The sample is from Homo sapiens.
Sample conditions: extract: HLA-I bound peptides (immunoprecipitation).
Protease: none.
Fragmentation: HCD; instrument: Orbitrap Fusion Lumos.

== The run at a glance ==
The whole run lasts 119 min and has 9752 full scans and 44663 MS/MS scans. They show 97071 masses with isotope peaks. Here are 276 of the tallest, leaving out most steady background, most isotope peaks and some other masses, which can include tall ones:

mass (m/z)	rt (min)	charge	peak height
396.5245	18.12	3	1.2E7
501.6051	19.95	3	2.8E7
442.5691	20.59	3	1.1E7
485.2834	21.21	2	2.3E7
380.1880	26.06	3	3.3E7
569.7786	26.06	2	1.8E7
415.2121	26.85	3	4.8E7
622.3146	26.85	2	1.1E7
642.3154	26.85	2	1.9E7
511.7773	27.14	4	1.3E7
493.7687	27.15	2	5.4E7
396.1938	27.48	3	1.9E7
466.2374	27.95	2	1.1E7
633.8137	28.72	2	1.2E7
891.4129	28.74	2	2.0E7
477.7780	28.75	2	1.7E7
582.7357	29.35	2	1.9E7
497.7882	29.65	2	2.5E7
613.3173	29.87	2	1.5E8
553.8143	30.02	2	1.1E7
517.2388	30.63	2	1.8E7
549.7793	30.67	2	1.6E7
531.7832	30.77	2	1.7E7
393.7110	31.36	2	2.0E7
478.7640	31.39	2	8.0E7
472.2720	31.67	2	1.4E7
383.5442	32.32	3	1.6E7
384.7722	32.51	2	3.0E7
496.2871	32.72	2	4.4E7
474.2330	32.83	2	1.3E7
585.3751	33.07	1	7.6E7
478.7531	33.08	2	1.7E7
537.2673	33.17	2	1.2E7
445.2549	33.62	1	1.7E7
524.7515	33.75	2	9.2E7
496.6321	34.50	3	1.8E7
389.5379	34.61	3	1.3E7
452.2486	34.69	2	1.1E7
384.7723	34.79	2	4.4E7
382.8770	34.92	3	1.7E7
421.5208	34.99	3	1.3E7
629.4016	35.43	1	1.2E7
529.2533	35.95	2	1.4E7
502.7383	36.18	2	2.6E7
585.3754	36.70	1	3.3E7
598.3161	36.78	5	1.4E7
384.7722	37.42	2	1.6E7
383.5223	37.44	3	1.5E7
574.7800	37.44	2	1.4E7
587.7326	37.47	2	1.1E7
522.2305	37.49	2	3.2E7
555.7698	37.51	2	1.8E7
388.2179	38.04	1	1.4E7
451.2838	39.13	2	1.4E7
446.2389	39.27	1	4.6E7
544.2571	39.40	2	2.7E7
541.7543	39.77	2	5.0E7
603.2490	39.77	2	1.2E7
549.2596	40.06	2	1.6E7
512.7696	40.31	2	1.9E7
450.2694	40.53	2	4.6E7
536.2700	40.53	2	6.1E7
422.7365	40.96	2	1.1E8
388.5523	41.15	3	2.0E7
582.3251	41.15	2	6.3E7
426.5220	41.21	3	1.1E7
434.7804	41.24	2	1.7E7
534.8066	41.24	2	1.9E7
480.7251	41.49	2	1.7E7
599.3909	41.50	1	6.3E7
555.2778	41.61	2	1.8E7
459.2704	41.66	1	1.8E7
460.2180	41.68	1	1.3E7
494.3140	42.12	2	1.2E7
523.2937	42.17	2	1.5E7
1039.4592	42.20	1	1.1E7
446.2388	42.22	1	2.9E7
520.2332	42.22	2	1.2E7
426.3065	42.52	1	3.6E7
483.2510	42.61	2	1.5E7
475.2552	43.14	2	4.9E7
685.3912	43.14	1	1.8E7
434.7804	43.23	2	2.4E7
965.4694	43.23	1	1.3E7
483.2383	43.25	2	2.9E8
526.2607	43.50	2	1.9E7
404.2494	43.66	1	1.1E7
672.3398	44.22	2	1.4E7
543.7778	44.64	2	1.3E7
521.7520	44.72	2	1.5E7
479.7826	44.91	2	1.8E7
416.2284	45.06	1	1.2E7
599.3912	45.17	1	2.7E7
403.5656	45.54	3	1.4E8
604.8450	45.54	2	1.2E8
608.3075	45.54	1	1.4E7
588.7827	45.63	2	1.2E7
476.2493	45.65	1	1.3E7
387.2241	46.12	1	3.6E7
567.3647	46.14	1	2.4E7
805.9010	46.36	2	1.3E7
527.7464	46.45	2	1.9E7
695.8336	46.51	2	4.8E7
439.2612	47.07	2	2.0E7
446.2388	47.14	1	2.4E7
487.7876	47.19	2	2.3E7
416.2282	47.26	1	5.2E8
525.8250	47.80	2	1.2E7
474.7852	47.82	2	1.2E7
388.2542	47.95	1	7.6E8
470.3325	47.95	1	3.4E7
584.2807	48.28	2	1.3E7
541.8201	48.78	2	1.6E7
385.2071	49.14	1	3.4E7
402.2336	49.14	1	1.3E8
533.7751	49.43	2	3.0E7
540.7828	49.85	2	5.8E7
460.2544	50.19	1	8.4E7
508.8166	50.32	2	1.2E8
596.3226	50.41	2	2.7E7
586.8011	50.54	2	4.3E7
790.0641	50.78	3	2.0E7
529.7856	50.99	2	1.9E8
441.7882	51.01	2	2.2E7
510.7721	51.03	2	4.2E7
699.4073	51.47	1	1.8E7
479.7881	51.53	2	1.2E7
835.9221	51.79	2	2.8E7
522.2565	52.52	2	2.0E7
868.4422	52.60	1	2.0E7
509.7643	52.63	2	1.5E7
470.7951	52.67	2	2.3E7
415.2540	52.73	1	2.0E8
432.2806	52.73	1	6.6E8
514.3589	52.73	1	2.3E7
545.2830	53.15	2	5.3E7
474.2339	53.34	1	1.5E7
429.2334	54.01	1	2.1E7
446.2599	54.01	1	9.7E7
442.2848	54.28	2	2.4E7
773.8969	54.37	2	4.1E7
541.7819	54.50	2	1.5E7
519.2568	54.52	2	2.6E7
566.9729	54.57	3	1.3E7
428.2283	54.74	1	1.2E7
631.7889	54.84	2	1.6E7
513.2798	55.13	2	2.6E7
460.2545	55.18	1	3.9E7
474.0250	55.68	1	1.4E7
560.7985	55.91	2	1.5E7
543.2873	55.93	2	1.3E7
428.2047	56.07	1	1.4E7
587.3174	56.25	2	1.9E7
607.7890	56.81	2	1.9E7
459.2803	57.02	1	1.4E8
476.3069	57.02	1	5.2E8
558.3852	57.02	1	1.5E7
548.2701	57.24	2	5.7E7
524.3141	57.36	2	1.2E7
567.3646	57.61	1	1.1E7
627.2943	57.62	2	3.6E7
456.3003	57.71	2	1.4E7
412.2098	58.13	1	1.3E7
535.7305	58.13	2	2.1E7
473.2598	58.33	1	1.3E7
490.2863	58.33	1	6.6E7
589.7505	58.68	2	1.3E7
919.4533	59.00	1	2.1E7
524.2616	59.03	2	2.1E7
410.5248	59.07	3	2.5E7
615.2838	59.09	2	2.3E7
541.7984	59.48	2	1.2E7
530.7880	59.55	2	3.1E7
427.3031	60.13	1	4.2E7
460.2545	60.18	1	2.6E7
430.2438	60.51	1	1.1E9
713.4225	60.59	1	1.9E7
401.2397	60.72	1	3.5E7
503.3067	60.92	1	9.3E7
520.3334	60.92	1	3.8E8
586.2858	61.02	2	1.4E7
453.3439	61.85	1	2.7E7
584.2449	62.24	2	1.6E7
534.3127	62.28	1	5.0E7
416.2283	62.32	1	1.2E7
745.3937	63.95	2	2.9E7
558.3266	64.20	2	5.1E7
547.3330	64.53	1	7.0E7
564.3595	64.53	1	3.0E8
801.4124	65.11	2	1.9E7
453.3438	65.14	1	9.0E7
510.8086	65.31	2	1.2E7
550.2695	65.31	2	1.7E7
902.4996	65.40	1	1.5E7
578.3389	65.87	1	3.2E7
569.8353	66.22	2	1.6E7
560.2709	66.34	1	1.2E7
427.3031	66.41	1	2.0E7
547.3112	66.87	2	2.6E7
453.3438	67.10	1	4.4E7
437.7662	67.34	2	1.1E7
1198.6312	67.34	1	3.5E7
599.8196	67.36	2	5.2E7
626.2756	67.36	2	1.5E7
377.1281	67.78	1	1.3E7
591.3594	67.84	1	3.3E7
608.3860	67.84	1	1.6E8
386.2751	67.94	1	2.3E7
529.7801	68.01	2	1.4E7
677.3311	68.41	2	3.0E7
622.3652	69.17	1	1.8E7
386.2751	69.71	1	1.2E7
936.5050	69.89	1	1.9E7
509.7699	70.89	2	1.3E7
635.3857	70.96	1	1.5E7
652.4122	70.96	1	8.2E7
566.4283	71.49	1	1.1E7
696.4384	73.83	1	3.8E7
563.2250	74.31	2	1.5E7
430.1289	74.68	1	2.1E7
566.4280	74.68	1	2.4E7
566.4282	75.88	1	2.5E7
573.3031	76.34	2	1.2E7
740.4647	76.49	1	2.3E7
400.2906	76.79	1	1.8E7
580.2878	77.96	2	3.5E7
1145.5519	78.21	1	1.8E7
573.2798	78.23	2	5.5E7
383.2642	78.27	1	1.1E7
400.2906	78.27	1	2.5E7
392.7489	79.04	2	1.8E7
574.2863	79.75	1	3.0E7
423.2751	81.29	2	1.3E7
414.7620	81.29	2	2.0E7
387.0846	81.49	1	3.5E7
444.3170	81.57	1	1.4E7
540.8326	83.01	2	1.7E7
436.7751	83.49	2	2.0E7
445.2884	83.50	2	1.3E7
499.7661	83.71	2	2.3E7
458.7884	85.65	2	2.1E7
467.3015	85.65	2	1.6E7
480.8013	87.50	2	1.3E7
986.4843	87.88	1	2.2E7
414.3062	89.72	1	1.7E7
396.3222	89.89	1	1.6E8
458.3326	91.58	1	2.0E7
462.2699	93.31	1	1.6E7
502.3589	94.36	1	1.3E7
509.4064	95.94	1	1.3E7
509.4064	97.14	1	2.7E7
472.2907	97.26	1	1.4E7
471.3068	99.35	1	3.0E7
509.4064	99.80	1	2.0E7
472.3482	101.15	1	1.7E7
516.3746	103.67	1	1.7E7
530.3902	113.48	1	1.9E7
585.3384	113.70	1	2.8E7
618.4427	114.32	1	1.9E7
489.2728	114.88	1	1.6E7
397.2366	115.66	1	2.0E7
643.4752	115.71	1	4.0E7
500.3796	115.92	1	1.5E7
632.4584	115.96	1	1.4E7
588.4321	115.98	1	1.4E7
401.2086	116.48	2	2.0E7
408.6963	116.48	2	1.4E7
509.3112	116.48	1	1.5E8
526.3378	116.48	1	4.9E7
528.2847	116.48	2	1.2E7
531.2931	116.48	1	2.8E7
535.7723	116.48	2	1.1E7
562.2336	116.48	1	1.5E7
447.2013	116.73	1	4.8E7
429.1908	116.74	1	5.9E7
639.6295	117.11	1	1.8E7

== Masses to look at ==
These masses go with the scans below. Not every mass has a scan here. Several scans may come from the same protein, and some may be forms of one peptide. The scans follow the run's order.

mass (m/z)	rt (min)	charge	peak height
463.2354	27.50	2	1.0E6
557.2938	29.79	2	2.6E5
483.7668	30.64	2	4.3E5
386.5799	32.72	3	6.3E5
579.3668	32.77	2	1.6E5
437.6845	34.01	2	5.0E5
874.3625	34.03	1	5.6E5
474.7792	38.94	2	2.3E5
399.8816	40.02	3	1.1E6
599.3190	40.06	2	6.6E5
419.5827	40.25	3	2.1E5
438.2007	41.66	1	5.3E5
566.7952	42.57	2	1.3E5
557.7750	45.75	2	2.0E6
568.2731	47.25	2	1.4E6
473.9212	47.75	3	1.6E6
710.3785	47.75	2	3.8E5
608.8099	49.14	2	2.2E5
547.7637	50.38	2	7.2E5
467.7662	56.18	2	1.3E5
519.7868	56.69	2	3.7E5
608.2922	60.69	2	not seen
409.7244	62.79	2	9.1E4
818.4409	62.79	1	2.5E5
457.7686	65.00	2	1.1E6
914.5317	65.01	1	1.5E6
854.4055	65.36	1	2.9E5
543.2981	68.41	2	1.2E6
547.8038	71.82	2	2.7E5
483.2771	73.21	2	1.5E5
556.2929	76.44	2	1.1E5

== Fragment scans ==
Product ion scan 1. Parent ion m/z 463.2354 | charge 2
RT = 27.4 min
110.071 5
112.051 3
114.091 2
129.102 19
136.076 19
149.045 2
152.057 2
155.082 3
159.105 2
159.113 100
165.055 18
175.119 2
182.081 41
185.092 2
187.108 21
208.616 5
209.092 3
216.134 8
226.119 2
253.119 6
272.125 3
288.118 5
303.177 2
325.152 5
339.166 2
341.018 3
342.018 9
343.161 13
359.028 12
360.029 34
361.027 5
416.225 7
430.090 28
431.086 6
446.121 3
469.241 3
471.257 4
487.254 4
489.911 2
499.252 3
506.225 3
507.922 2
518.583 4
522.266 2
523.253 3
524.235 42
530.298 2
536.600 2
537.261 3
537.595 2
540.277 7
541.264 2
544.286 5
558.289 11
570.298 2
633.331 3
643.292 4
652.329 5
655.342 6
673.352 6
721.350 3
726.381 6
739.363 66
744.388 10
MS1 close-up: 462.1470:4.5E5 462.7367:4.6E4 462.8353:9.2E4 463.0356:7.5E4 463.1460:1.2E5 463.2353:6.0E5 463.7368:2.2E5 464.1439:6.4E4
Top candidate: SVSKPSSAY, 99%
From: Sorbin and SH3 domain-containing protein 1 (SORBS1, Q9BX66)
Peak labels: y1 = 182.081; y2 = 253.119; y5 = 524.235; y6 = 652.329; y7 = 739.363; b2 = 187.108; b7 = 673.352; b8 = 744.388; y5-H2O = 506.225; y7-H2O = 721.350; b7-H2O = 655.342; b8-H2O = 726.381; a2 = 159.113; internal PS = 185.092; internal SK = 216.134; internal PSS = 272.125; internal PSSA = 343.161; imm. Y = 136.076

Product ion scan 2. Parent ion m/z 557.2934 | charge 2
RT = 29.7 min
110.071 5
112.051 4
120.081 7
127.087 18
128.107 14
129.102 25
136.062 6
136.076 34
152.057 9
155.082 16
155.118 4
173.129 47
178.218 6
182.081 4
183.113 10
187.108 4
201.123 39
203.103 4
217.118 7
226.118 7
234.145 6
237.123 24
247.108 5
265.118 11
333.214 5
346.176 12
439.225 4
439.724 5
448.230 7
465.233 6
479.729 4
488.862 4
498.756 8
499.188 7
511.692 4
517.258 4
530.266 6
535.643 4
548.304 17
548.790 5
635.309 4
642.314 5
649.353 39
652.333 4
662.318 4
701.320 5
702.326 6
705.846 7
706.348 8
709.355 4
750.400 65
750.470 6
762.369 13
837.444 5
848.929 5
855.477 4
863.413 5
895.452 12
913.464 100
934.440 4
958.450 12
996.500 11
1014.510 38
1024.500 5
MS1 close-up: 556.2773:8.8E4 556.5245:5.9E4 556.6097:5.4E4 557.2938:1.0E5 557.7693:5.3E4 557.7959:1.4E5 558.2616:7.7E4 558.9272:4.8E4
Top candidate: VTYTTSQVSK, 99%
From: Endoglin (ENG, P17813)
Peak labels: y2 = 234.145; y3 = 333.214; y5 = 548.304; y6 = 649.353; y7 = 750.400; y8 = 913.464; y9 = 1014.510; b2 = 201.123; b4 = 465.233; y1-H2O = 129.102; y2-NH3 = 217.118; y8-H2O = 895.452; y8-H2O++ = 448.230; y9-H2O = 996.500; y9-H2O++ = 498.756; b2-H2O = 183.113; b3-H2O = 346.176; b6-H2O = 635.309; b8-NH3 = 863.413; a2 = 173.129; internal VS = 187.108; internal TT = 203.103; internal TY-CO = 237.123; internal TY-H2O = 247.108; internal TY = 265.118; imm. Y = 136.076

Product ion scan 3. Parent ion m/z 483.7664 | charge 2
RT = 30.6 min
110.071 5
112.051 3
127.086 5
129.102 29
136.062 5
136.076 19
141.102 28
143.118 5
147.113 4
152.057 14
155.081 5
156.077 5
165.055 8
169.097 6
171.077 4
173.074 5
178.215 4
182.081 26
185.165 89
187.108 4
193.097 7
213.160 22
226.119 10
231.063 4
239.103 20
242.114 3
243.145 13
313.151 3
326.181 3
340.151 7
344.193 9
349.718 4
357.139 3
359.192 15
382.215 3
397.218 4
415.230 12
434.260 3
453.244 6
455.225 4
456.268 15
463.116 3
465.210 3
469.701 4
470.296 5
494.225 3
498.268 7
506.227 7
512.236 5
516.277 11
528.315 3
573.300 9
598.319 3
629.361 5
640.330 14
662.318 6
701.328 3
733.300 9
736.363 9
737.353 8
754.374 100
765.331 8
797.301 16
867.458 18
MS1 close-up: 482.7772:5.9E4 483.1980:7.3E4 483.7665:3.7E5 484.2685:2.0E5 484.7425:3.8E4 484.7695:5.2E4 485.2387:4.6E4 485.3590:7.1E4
Top candidate: VINKTATGY, 99%
From: Phosphatidylinositol 3-kinase regulatory subunit alpha (PIK3R1, P27986)
Peak labels: y1 = 182.081; y2 = 239.103; y3 = 340.151; y5 = 512.236; y6 = 640.330; y7 = 754.374; y8 = 867.458; b2 = 213.160; y5-H2O = 494.225; y7-H2O = 736.363; y7-NH3 = 737.353; a2 = 185.165; internal NK = 243.145; internal NKT-H2O = 326.181; internal NKT = 344.193; internal NKTA = 415.230; imm. Y = 136.076

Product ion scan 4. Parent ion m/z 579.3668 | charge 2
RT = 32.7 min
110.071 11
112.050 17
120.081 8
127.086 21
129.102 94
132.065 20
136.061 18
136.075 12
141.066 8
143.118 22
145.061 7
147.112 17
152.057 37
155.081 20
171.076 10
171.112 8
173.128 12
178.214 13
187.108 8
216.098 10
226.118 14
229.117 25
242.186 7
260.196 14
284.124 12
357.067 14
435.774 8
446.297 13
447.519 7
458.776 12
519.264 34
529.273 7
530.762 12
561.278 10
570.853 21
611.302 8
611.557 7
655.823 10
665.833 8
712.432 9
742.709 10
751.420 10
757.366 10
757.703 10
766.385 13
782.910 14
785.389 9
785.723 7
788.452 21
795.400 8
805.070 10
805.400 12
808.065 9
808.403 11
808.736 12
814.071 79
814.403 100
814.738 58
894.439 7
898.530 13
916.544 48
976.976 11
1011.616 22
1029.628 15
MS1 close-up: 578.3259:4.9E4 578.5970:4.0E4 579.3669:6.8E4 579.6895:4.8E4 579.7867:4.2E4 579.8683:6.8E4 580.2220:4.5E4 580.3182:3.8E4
Top candidate: KIKQVDSVLK, 99%
From: Nesprin-2 (SYNE2, Q8WXH0)
Peak labels: y1 = 147.112; y2 = 260.196; y4 = 446.297; y7 = 788.452; y8 = 916.544; y8++ = 458.776; y9 = 1029.628; b2 = 242.186; b6 = 712.432; b8 = 898.530; b9 = 1011.616; y1-H2O = 129.102; prec-NH3++ = 570.853

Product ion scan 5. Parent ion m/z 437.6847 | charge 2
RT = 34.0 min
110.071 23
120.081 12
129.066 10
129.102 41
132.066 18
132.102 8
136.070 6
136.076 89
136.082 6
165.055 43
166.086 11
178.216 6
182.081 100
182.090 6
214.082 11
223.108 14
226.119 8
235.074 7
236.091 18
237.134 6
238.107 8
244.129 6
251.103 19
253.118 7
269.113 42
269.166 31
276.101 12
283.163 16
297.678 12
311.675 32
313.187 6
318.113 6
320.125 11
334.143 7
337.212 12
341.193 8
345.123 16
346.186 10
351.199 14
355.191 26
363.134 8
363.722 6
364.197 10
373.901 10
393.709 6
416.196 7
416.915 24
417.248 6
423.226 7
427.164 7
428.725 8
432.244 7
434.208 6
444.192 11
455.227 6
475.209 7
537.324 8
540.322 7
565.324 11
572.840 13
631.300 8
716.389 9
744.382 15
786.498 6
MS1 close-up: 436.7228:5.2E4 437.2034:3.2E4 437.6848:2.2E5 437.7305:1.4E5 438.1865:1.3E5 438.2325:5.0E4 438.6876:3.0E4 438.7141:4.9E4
Top candidate: GAM(+15.99)SVGSSY, 90%
From: Pleckstrin homology-like domain family B member 1 (PHLDB1, Q86UU1)
Peak labels: y1 = 182.081; y2 = 269.113; b2 = 129.066; b3 = 276.101; b4 = 363.134; y2-H2O = 251.103; b4-H2O = 345.123; b5-H2O = 444.192; b6-CH4SO = 455.227; internal SVG-H2O = 226.119; internal SVG = 244.129; internal M(+15.99)SV = 334.143; imm. Y = 136.076

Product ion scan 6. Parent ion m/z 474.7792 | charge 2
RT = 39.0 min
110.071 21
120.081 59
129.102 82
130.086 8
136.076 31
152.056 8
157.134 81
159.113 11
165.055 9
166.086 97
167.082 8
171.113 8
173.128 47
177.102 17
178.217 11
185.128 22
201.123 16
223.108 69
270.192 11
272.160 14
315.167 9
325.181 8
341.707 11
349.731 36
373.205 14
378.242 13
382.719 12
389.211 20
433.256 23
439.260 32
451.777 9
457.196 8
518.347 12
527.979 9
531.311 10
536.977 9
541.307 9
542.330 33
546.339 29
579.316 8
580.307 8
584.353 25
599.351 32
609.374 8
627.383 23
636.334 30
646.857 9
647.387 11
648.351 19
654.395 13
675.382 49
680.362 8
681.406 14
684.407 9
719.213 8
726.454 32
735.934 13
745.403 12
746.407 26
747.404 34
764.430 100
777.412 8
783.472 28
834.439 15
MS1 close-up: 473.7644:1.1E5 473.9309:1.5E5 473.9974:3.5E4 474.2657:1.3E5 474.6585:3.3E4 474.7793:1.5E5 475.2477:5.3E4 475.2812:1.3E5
Top candidate: ALKKADVGF, 99%
From: Plasma membrane calcium-transporting ATPase 3 (ATP2B3, Q16720) (or a close relative)
Peak labels: y1 = 166.086; y2 = 223.108; y6 = 636.334; y7 = 764.430; y7++ = 382.719; y8++ = 439.260; b2 = 185.128; b6 = 627.383; b7 = 726.454; b8 = 783.472; y7-NH3 = 747.404; b6-H2O = 609.374; a2 = 157.134; internal KAD = 315.167; imm. F = 120.081

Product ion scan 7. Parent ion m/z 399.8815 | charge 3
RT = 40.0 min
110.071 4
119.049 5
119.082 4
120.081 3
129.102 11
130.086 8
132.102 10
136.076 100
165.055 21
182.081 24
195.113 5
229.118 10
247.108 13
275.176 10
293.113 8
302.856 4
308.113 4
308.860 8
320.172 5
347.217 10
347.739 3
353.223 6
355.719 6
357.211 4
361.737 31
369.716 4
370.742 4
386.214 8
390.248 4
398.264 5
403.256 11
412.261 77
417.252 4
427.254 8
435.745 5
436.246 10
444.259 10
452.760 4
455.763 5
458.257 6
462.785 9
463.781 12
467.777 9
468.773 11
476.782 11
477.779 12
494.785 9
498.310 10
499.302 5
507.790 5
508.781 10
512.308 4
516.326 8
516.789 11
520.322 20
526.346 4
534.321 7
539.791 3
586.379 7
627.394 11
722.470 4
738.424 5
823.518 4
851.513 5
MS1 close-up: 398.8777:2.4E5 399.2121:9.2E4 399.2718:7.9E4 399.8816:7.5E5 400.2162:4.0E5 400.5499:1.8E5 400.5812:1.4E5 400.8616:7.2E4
Top candidate: TQRLKIM(+15.99)EY, 99%
From: V-type proton ATPase subunit E 1 (ATP6V1E1, P36543) (or a close relative)
Peak labels: y1 = 182.081; b3 = 386.214; b4 = 499.302; b5 = 627.394; b6++ = 370.742; b7++ = 444.259; b8++ = 508.781; y2-H2O = 293.113; y8-H2O++ = 539.791; b6-H2O = 722.470; b6-H2O++ = 361.737; b7-CH4SO = 823.518; b7-NH3++ = 435.745; internal QRLK = 526.346; imm. Y = 136.076

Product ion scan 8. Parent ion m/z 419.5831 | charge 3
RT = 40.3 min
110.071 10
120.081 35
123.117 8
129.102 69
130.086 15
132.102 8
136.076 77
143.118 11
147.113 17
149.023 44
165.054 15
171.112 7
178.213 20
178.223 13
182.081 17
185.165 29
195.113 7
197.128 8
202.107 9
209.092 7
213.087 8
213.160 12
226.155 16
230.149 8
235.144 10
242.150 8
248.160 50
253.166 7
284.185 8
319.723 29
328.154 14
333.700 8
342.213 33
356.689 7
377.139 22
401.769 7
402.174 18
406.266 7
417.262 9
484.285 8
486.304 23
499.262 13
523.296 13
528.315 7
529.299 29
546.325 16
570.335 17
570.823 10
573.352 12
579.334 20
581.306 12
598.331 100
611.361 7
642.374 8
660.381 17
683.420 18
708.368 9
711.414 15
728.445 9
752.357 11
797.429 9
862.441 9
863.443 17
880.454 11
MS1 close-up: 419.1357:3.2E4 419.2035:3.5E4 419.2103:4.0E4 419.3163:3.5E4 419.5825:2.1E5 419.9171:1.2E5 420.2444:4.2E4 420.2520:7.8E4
Top candidate: VLRDNIQGITK, 99%
From: Histone H4 (H4C1, P62805)
Peak labels: y1 = 147.113; y2 = 248.160; y5 = 546.325; y10++ = 579.334; b2 = 213.160; b4 = 484.285; b5 = 598.331; b6 = 711.414; y1-H2O = 129.102; y1-NH3 = 130.086; y2-H2O = 230.149; y5-H2O = 528.315; y5-NH3 = 529.299; y10-H2O++ = 570.335; y10-NH3++ = 570.823; b5-NH3 = 581.306; a2 = 185.165; a6 = 683.420; internal LRDN = 499.262

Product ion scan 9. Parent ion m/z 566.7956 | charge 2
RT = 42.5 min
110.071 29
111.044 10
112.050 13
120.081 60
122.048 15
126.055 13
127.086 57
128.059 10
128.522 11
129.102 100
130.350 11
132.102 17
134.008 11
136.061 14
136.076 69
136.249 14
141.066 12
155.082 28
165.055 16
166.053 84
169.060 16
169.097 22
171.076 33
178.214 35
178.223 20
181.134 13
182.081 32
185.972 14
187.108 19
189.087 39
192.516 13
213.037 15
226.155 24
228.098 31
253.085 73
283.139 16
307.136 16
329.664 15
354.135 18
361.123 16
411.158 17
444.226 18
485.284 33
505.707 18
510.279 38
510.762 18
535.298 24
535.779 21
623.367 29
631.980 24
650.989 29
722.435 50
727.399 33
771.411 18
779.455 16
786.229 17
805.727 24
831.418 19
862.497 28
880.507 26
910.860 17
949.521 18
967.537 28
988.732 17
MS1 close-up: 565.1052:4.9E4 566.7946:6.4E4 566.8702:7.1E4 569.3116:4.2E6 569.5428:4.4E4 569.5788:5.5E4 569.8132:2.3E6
Top candidate: KPFHLVGTSM(+15.99), 99%
From: Monoacylglycerol lipase ABHD6 (ABHD6, Q9BV23)
Peak labels: y1 = 166.053; y2 = 253.085; y3 = 354.135; y4 = 411.158; b2 = 226.155; b4 = 510.279; b5 = 623.367; b6 = 722.435; b7 = 779.455; b8 = 880.507; b9 = 967.537; y2-CH4SO = 189.087; b8-H2O = 862.497; b9-H2O = 949.521; imm. H = 110.071; imm. F = 120.081

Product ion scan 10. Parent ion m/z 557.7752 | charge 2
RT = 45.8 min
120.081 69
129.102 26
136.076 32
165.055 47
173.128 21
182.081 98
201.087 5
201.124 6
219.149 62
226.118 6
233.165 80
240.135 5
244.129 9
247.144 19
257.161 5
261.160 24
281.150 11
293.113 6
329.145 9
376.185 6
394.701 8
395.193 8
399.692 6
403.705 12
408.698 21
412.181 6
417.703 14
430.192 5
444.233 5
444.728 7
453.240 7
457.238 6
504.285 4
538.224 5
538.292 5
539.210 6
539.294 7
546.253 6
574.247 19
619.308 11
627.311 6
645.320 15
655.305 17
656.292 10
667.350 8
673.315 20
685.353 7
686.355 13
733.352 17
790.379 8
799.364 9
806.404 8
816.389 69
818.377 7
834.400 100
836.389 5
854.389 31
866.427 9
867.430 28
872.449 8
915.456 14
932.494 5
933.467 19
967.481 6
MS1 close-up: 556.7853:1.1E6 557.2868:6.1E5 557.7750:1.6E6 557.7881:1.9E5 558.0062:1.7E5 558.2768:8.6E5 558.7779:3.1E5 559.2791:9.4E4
Top candidate: FIDKDNTVY, 99%
From: Serum paraoxonase/lactonase 3 (PON3, Q15166)
Peak labels: y1 = 182.081; y2 = 281.150; y7 = 854.389; y8 = 967.481; b2 = 261.160; b3 = 376.185; b4 = 504.285; b5 = 619.308; b6 = 733.352; b7 = 834.400; b7++ = 417.703; b8 = 933.467; b4-NH3++ = 244.129; b7-H2O = 816.389; b7-H2O++ = 408.698; b8-H2O = 915.456; a2 = 233.165; a7 = 806.404; internal TV-CO = 173.128; internal TV = 201.124; internal DNTV = 430.192; imm. F = 120.081; imm. Y = 136.076

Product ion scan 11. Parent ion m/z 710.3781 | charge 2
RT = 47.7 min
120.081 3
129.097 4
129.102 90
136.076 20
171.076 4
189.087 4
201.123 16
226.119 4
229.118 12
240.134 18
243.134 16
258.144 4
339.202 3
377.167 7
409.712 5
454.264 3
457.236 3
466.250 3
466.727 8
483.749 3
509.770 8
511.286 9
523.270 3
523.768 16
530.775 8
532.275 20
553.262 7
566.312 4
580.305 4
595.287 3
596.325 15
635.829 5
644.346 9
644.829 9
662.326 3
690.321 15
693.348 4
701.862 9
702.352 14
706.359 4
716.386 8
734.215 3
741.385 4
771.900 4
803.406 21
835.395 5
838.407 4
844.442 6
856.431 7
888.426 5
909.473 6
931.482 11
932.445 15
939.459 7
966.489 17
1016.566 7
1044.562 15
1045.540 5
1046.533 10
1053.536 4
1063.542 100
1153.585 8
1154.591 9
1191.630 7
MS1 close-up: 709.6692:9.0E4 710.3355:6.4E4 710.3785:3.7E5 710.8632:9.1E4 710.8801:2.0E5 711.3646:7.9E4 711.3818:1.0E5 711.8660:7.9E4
Top candidate: VEKPPQTEHIEL, 99%
From: Liver carboxylesterase 1 (CES1, P23141)
Peak labels: y4 = 511.286; y6 = 741.385; y8 = 966.489; y8++ = 483.749; y9 = 1063.542; y9++ = 532.275; y10 = 1191.630; y10++ = 596.325; b2 = 229.118; b4 = 454.264; b8 = 909.473; b9 = 1046.533; b9++ = 523.768; b10++ = 580.305; b11++ = 644.829; y2-H2O = 243.134; y9-H2O = 1045.540; y9-H2O++ = 523.270; b3-H2O = 339.202; b11-H2O++ = 635.829; a2 = 201.123; prec-NH3++ = 701.862; internal PQ = 226.119; internal EK-H2O = 240.134; internal EK = 258.144; internal PPQTE = 553.262; internal PPQTEH = 690.321

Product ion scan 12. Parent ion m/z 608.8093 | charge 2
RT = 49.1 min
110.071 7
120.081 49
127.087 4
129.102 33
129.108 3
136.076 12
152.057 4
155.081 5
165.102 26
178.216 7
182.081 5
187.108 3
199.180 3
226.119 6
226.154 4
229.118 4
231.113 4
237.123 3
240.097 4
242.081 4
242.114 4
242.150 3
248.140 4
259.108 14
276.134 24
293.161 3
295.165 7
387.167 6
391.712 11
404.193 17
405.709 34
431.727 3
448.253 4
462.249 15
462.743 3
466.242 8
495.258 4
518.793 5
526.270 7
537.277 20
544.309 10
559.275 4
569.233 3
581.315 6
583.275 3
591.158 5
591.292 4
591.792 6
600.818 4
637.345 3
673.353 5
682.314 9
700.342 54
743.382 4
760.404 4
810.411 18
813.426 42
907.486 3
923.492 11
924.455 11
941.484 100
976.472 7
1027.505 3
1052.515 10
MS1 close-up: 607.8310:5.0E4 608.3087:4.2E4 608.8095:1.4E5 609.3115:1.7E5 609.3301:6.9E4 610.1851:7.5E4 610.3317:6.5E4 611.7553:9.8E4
Top candidate: FQQIYARQY, 99%
From: Homocysteine-responsive endoplasmic reticulum-resident ubiquitin-like domain member 1 protein (HERPUD1, Q15011)
Peak labels: y1 = 182.081; y3 = 466.242; y4 = 537.277; y5 = 700.342; y6 = 813.426; y7 = 941.484; b2 = 276.134; b3 = 404.193; b7 = 907.486; y7-NH3 = 924.455; y8-NH3 = 1052.515; b2-NH3 = 259.108; b3-NH3 = 387.167; a2 = 248.140; internal QI = 242.150; imm. F = 120.081; imm. Y = 136.076

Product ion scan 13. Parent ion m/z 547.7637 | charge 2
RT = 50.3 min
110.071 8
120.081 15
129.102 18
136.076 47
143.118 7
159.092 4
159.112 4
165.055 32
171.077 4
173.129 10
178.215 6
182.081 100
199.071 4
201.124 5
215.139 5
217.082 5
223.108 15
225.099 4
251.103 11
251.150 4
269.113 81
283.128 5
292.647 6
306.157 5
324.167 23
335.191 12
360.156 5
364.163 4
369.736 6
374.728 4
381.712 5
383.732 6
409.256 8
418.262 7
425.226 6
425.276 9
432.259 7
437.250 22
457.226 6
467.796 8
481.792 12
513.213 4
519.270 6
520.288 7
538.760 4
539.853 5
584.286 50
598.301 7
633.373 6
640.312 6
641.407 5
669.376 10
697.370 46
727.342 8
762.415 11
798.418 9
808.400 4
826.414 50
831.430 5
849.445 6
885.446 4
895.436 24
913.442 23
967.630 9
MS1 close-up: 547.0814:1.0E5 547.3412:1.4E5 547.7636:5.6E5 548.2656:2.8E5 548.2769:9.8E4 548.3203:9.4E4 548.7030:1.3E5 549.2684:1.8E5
Top candidate: VSHIM(+15.99)LESY, 99%
From: COP9 signalosome complex subunit 3 (COPS3, Q9UNS2)
Peak labels: y1 = 182.081; y2 = 269.113; b3 = 324.167; b4 = 437.250; b5 = 584.286; b5++ = 292.647; b6 = 697.370; b7 = 826.414; b8 = 913.442; b8++ = 457.226; y2-H2O = 251.103; b3-H2O = 306.157; b5-CH4SO = 520.288; b6-CH4SO = 633.373; b7-CH4SO = 762.415; b7-H2O = 808.400; b8-CH4SO = 849.445; b8-H2O = 895.436; a2 = 159.112; a4 = 409.256; a6 = 669.376; a7 = 798.418; a8 = 885.446; prec-H2O++ = 538.760; internal ES-H2O = 199.071; internal ES = 217.082; internal SH = 225.099; internal HI = 251.150; imm. H = 110.071; imm. Y = 136.076

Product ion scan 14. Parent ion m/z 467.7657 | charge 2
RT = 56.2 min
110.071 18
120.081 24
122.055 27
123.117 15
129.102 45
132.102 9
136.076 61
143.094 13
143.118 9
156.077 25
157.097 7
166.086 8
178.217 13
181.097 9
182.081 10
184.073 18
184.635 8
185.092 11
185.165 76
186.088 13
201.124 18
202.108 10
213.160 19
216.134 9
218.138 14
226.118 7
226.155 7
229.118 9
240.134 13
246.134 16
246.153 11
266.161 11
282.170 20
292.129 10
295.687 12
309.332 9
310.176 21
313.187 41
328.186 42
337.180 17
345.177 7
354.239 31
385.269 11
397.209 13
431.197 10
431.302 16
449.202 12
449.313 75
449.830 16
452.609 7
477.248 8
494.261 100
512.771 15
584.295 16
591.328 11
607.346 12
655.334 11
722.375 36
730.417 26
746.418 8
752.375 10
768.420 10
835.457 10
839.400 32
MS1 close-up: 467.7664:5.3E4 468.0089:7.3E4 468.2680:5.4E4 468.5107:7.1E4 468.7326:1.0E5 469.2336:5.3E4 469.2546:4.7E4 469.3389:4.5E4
Top candidate: VLDIPSKY, 99%
From: Lysine-specific demethylase 5A (KDM5A, P29375)
Peak labels: y1 = 182.081; y2 = 310.176; y3 = 397.209; y4 = 494.261; y5 = 607.346; y6 = 722.375; y7 = 835.457; b2 = 213.160; b3 = 328.186; a2 = 185.165; internal PSK = 313.187; imm. Y = 136.076

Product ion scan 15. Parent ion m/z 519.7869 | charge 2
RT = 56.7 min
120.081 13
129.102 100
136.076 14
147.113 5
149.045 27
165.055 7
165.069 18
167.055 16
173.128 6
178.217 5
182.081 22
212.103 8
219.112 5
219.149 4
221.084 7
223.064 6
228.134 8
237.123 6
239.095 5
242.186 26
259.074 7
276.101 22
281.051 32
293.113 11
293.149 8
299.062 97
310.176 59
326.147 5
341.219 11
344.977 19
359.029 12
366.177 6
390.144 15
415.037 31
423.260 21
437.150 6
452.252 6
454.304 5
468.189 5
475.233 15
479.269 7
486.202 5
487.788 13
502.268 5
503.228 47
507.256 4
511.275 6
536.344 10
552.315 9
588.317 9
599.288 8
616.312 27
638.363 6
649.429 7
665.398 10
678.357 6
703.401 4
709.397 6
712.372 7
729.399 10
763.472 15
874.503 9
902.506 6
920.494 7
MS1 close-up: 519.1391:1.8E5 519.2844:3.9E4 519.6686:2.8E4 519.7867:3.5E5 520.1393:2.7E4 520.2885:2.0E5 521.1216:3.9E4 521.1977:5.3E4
Top candidate: M(+15.99)QNIILKY, 99%
From: Nesprin-2 (SYNE2, Q8WXH0)
Peak labels: y1 = 182.081; y2 = 310.176; y3 = 423.260; y4 = 536.344; y5 = 649.429; y6 = 763.472; b2 = 276.101; b3 = 390.144; b4 = 503.228; b5 = 616.312; b6 = 729.399; y2-NH3 = 293.149; y7-NH3 = 874.503; b2-CH4SO = 212.103; b2-NH3 = 259.074; b3-CH4SO = 326.147; b4-NH3 = 486.202; b5-CH4SO = 552.315; b5-NH3 = 599.288; b6-CH4SO = 665.398; b6-NH3 = 712.372; a4 = 475.233; a5 = 588.317; prec-CH4SO++ = 487.788; prec-NH3++ = 511.275; internal NII = 341.219; internal NIIL = 454.304; imm. Y = 136.076

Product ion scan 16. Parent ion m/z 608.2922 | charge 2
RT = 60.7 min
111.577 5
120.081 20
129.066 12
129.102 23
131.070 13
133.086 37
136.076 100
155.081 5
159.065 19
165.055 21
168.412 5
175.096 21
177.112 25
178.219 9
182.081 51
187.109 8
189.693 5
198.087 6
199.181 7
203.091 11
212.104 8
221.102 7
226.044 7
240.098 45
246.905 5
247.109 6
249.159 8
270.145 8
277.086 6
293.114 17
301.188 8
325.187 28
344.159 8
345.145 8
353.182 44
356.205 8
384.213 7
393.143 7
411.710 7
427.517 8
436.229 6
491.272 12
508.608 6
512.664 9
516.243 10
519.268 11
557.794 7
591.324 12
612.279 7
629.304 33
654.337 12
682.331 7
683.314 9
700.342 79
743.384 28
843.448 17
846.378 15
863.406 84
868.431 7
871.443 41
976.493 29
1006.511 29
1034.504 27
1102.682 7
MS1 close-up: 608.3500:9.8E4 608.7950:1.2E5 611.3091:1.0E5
Top candidate: (-17.03)-QQIYARQYY, 99%
From: Homocysteine-responsive endoplasmic reticulum-resident ubiquitin-like domain member 1 protein (HERPUD1, Q15011)
Peak labels: y1 = 182.081; y2 = 345.145; y4 = 629.304; y5 = 700.342; y6 = 863.406; y7 = 976.493; b2 = 240.098; b3 = 353.182; b4 = 516.243; b6 = 743.384; b7 = 871.443; b7++ = 436.229; b8 = 1034.504; y4-NH3 = 612.279; y5-NH3 = 683.314; y6-NH3 = 846.378; a2 = 212.104; a3 = 325.187; a7 = 843.448; a8 = 1006.511; internal ARQ = 356.205; internal YARQ = 519.268; imm. Y = 136.076

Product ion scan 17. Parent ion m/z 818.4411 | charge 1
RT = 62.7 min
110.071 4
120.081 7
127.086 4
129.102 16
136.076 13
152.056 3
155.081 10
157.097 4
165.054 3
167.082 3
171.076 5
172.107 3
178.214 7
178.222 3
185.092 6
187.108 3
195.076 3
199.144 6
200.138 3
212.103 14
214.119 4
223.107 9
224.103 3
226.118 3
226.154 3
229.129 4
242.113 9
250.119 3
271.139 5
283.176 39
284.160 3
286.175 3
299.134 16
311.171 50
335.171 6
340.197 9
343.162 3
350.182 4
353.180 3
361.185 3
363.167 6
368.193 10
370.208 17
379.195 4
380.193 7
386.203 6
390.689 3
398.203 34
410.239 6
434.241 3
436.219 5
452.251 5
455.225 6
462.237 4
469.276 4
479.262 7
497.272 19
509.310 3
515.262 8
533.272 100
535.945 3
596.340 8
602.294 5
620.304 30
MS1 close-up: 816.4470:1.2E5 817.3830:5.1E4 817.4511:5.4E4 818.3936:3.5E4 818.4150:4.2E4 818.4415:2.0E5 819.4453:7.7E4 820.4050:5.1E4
Top candidate: VVSPGGVGF, 99%
From: RNA-splicing ligase RtcB homolog (RTCB, Q9Y3I0)
Peak labels: y2 = 223.107; y4 = 379.195; y5 = 436.219; y6 = 533.272; y7 = 620.304; b2 = 199.144; b3 = 286.175; b6 = 497.272; b7 = 596.340; y4-H2O = 361.185; y7-H2O = 602.294; b6-H2O = 479.262; a6 = 469.276; internal PGG = 212.103; internal GGV = 214.119; internal SPG-H2O = 224.103; internal SPG = 242.113; internal GGVG = 271.139; internal VSP = 284.160; internal SPGG = 299.134; internal PGGV = 311.171; internal PGGVG = 368.193; imm. F = 120.081

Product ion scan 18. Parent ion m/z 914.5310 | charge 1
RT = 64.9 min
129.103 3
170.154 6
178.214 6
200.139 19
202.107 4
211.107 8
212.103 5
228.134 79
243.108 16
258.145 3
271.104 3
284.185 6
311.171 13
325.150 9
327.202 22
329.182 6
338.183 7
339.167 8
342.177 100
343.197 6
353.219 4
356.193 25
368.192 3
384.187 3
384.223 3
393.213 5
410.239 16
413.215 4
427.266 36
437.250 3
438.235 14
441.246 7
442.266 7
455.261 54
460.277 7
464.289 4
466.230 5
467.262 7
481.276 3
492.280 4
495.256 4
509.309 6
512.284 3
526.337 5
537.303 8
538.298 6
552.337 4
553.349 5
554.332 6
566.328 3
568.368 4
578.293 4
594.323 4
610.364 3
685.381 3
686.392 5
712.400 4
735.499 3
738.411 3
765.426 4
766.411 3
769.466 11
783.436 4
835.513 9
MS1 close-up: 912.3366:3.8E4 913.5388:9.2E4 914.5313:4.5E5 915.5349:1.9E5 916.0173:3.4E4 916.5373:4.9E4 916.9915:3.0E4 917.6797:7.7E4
Top candidate: VQNIVGTAL, 99%
From: Surfeit locus protein 4 (SURF4, O15260)
Peak labels: y5 = 460.277; b2 = 228.134; b3 = 342.177; b4 = 455.261; b5 = 554.332; b7 = 712.400; b8 = 783.436; y4-H2O = 343.197; y5-H2O = 442.266; b4-H2O = 437.250; b4-NH3 = 438.235; b5-NH3 = 537.303; b6-NH3 = 594.323; b8-H2O = 765.426; b8-NH3 = 766.411; a2 = 200.139; a4 = 427.266; a5 = 526.337; internal QN = 243.108; internal VGT = 258.145; internal NIV = 327.202; internal VGTA = 329.182; internal QNI = 356.193; internal NIVG = 384.223

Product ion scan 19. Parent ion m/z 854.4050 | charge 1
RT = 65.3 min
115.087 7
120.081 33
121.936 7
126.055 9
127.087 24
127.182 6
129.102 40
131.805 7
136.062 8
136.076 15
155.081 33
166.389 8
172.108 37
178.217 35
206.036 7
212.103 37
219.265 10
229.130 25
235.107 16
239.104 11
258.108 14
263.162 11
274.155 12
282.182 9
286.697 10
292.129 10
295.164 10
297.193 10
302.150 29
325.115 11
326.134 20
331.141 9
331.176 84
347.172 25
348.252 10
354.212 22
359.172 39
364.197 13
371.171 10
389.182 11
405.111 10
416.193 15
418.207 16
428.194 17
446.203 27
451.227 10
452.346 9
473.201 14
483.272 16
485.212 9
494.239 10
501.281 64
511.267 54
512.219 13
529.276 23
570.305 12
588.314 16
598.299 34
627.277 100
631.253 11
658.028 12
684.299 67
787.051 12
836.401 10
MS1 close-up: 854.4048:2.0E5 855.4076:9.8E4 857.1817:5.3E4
Top candidate: GLGPGFSGY, 99%
From: Homocysteine-responsive endoplasmic reticulum-resident ubiquitin-like domain member 1 protein (HERPUD1, Q15011)
Peak labels: y2 = 239.104; y3 = 326.134; y4 = 473.201; y6 = 627.277; y7 = 684.299; b6 = 529.276; y5-H2O = 512.219; b5-H2O = 364.197; b6-H2O = 511.267; b7-H2O = 598.299; a6 = 501.281; prec-H2O = 836.401; internal GPG = 212.103; internal GFS = 292.129; internal PGF = 302.150; internal GPGF = 359.172; internal PGFS = 389.182; internal PGFSG = 446.203; imm. F = 120.081; imm. Y = 136.076

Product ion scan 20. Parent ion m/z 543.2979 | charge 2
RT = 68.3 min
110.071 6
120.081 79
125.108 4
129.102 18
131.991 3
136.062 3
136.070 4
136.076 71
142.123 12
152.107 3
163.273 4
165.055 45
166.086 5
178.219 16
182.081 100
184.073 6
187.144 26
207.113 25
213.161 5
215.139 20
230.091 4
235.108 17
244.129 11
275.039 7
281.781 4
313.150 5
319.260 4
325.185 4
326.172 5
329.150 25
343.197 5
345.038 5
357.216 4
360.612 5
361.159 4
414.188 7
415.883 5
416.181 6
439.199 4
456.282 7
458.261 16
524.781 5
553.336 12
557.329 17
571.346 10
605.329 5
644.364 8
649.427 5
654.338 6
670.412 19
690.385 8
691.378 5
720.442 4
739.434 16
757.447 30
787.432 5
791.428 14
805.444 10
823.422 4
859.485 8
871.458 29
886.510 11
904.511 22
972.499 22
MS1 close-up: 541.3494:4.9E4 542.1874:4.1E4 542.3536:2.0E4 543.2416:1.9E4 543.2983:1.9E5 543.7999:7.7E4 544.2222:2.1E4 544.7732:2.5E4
Top candidate: LTDKLVSFY, 99%
From: Apoptosis-associated speck-like protein containing a CARD (PYCARD, Q9ULZ3)
Peak labels: y1 = 182.081; y2 = 329.150; y3 = 416.181; y7 = 871.458; y8 = 972.499; b2 = 215.139; b4 = 458.261; b5 = 571.346; b6 = 670.412; b7 = 757.447; b8 = 904.511; b5-H2O = 553.336; b7-H2O = 739.434; b8-H2O = 886.510; a2 = 187.144; internal SF-CO = 207.113; internal LV = 213.161; internal SF = 235.108; internal DK = 244.129; internal DKL = 357.216; internal DKLV = 456.282; imm. F = 120.081; imm. Y = 136.076

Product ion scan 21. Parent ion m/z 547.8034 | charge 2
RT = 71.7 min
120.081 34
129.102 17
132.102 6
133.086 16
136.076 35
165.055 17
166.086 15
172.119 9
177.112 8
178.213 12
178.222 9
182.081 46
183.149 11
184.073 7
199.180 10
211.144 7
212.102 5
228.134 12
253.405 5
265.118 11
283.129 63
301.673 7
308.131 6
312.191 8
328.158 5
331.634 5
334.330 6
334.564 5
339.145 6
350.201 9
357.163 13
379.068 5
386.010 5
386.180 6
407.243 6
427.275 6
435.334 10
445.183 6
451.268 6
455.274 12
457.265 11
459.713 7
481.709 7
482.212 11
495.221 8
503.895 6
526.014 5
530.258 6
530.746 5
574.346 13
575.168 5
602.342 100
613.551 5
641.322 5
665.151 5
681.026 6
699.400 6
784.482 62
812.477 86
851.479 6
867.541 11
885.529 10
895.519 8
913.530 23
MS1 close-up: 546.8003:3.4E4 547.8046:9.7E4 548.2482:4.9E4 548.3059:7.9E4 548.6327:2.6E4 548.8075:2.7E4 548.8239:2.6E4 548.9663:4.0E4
Top candidate: RQGIFPITY, 98%
From: Sorbin and SH3 domain-containing protein 1 (SORBS1, Q9BX66)
Peak labels: y1 = 182.081; y2 = 283.129; b4 = 455.274; b5 = 602.342; b5++ = 301.673; b6 = 699.400; b6++ = 350.201; b7 = 812.477; b8 = 913.530; b8++ = 457.265; y2-H2O = 265.118; b8-H2O = 895.519; a4 = 427.275; a5 = 574.346; a7 = 784.482; a8 = 885.529; internal PI-CO = 183.149; internal PI = 211.144; internal PIT = 312.191; imm. F = 120.081; imm. Y = 136.076

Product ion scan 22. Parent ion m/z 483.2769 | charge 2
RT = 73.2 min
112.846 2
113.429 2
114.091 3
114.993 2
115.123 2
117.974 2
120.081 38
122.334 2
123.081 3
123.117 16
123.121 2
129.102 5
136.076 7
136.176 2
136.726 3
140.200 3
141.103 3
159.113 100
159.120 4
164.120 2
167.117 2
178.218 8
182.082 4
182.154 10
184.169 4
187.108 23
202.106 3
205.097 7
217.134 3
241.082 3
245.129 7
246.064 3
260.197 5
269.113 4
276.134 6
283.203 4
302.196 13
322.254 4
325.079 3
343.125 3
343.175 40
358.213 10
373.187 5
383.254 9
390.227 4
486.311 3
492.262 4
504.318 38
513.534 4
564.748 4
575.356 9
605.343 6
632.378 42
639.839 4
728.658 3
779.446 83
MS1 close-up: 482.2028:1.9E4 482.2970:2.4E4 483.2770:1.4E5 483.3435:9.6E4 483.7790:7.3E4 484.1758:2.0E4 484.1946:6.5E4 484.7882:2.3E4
Top candidate: SVFGAPFLK, 99%
From: Liver carboxylesterase 1 (CES1, P23141)
Peak labels: y2 = 260.197; y4 = 504.318; y5 = 575.356; y6 = 632.378; y7 = 779.446; y7++ = 390.227; b2 = 187.108; y1-H2O = 129.102; y4-H2O = 486.311; b4-H2O = 373.187; a2 = 159.113; internal FG = 205.097; internal PF-CO = 217.134; internal PF = 245.129; internal FGA = 276.134; internal PFL = 358.213; imm. F = 120.081

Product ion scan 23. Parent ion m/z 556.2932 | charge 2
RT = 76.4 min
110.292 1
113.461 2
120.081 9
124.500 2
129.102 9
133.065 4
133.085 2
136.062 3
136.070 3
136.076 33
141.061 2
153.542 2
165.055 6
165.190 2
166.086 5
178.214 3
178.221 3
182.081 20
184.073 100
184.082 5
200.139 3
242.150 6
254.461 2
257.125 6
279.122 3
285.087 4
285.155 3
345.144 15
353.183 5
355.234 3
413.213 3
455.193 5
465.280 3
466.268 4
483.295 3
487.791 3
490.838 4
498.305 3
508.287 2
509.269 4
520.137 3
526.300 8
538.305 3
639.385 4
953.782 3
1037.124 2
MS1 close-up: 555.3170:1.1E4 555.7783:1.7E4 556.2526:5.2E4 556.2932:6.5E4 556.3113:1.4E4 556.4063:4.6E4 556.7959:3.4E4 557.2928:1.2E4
Top candidate: GVQQLIQYY, 99%
From: Apolipoprotein F (APOF, Q13790)
Peak labels: y1 = 182.081; y2 = 345.144; b3 = 285.155; b4 = 413.213; b5 = 526.300; b6 = 639.385; y3-H2O = 455.193; b5-H2O = 508.287; b5-NH3 = 509.269; a2 = 129.102; a5 = 498.305; internal QLI = 355.234; internal QQLI = 483.295; imm. Y = 136.076

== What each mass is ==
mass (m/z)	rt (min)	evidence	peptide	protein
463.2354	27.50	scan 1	SVSKPSSAY	SORBS1
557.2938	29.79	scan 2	VTYTTSQVSK	ENG
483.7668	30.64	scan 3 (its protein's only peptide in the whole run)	VINKTATGY	PIK3R1 (rests on one peptide)
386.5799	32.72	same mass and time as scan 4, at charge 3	KIKQVDSVLK	SYNE2
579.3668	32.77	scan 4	KIKQVDSVLK	SYNE2
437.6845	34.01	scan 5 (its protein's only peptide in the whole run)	GAM(+15.99)SVGSSY	PHLDB1 (rests on one peptide)
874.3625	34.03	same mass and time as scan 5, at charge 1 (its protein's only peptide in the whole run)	GAM(+15.99)SVGSSY	PHLDB1 (rests on one peptide)
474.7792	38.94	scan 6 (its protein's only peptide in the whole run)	ALKKADVGF	ATP2B3 (or a close relative) (rests on one peptide)
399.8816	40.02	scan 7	TQRLKIM(+15.99)EY	ATP6V1E1 (or a close relative)
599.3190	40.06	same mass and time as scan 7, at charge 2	TQRLKIM(+15.99)EY	ATP6V1E1 (or a close relative)
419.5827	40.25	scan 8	VLRDNIQGITK	H4C1
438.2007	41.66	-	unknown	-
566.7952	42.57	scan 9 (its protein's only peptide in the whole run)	KPFHLVGTSM(+15.99)	ABHD6 (rests on one peptide)
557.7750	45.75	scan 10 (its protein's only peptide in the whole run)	FIDKDNTVY	PON3 (rests on one peptide)
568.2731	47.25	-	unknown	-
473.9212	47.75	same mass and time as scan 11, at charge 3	VEKPPQTEHIEL	CES1
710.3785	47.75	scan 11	VEKPPQTEHIEL	CES1
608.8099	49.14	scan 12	FQQIYARQY	HERPUD1
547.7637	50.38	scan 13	VSHIM(+15.99)LESY	COPS3
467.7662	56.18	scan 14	VLDIPSKY	KDM5A
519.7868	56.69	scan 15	M(+15.99)QNIILKY	SYNE2
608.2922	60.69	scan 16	(-17.03)-QQIYARQYY	HERPUD1
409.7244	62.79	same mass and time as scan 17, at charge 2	VVSPGGVGF	RTCB
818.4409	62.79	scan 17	VVSPGGVGF	RTCB
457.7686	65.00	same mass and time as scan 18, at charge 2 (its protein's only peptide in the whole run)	VQNIVGTAL	SURF4 (rests on one peptide)
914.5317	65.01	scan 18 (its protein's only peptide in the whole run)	VQNIVGTAL	SURF4 (rests on one peptide)
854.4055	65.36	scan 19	GLGPGFSGY	HERPUD1
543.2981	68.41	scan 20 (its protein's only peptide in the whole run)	LTDKLVSFY	PYCARD (rests on one peptide)
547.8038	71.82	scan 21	RQGIFPITY	SORBS1
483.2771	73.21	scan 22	SVFGAPFLK	CES1
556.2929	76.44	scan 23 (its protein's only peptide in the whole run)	GVQQLIQYY	APOF (rests on one peptide)

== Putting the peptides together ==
- Scans 1 and 21: 2 peptides of Sorbin and SH3 domain-containing protein 1 (SORBS1, Q9BX66). These scans cover residues 293-301 and 914-922 of its 1292 residues.
- Scans 4 and 15: 2 peptides of Nesprin-2 (SYNE2, Q8WXH0). These scans cover residues 1297-1304 and 1890-1899 of its 6885 residues.
- Scans 11 and 22: 2 peptides of Liver carboxylesterase 1 (CES1, P23141). These scans cover residues 474-482 and 556-567 of its 567 residues.
- Scans 12, 16 and 19: 3 peptides of Homocysteine-responsive endoplasmic reticulum-resident ubiquitin-like domain member 1 protein (HERPUD1, Q15011). These scans cover residues 154-162 and 173-182 of its 391 residues.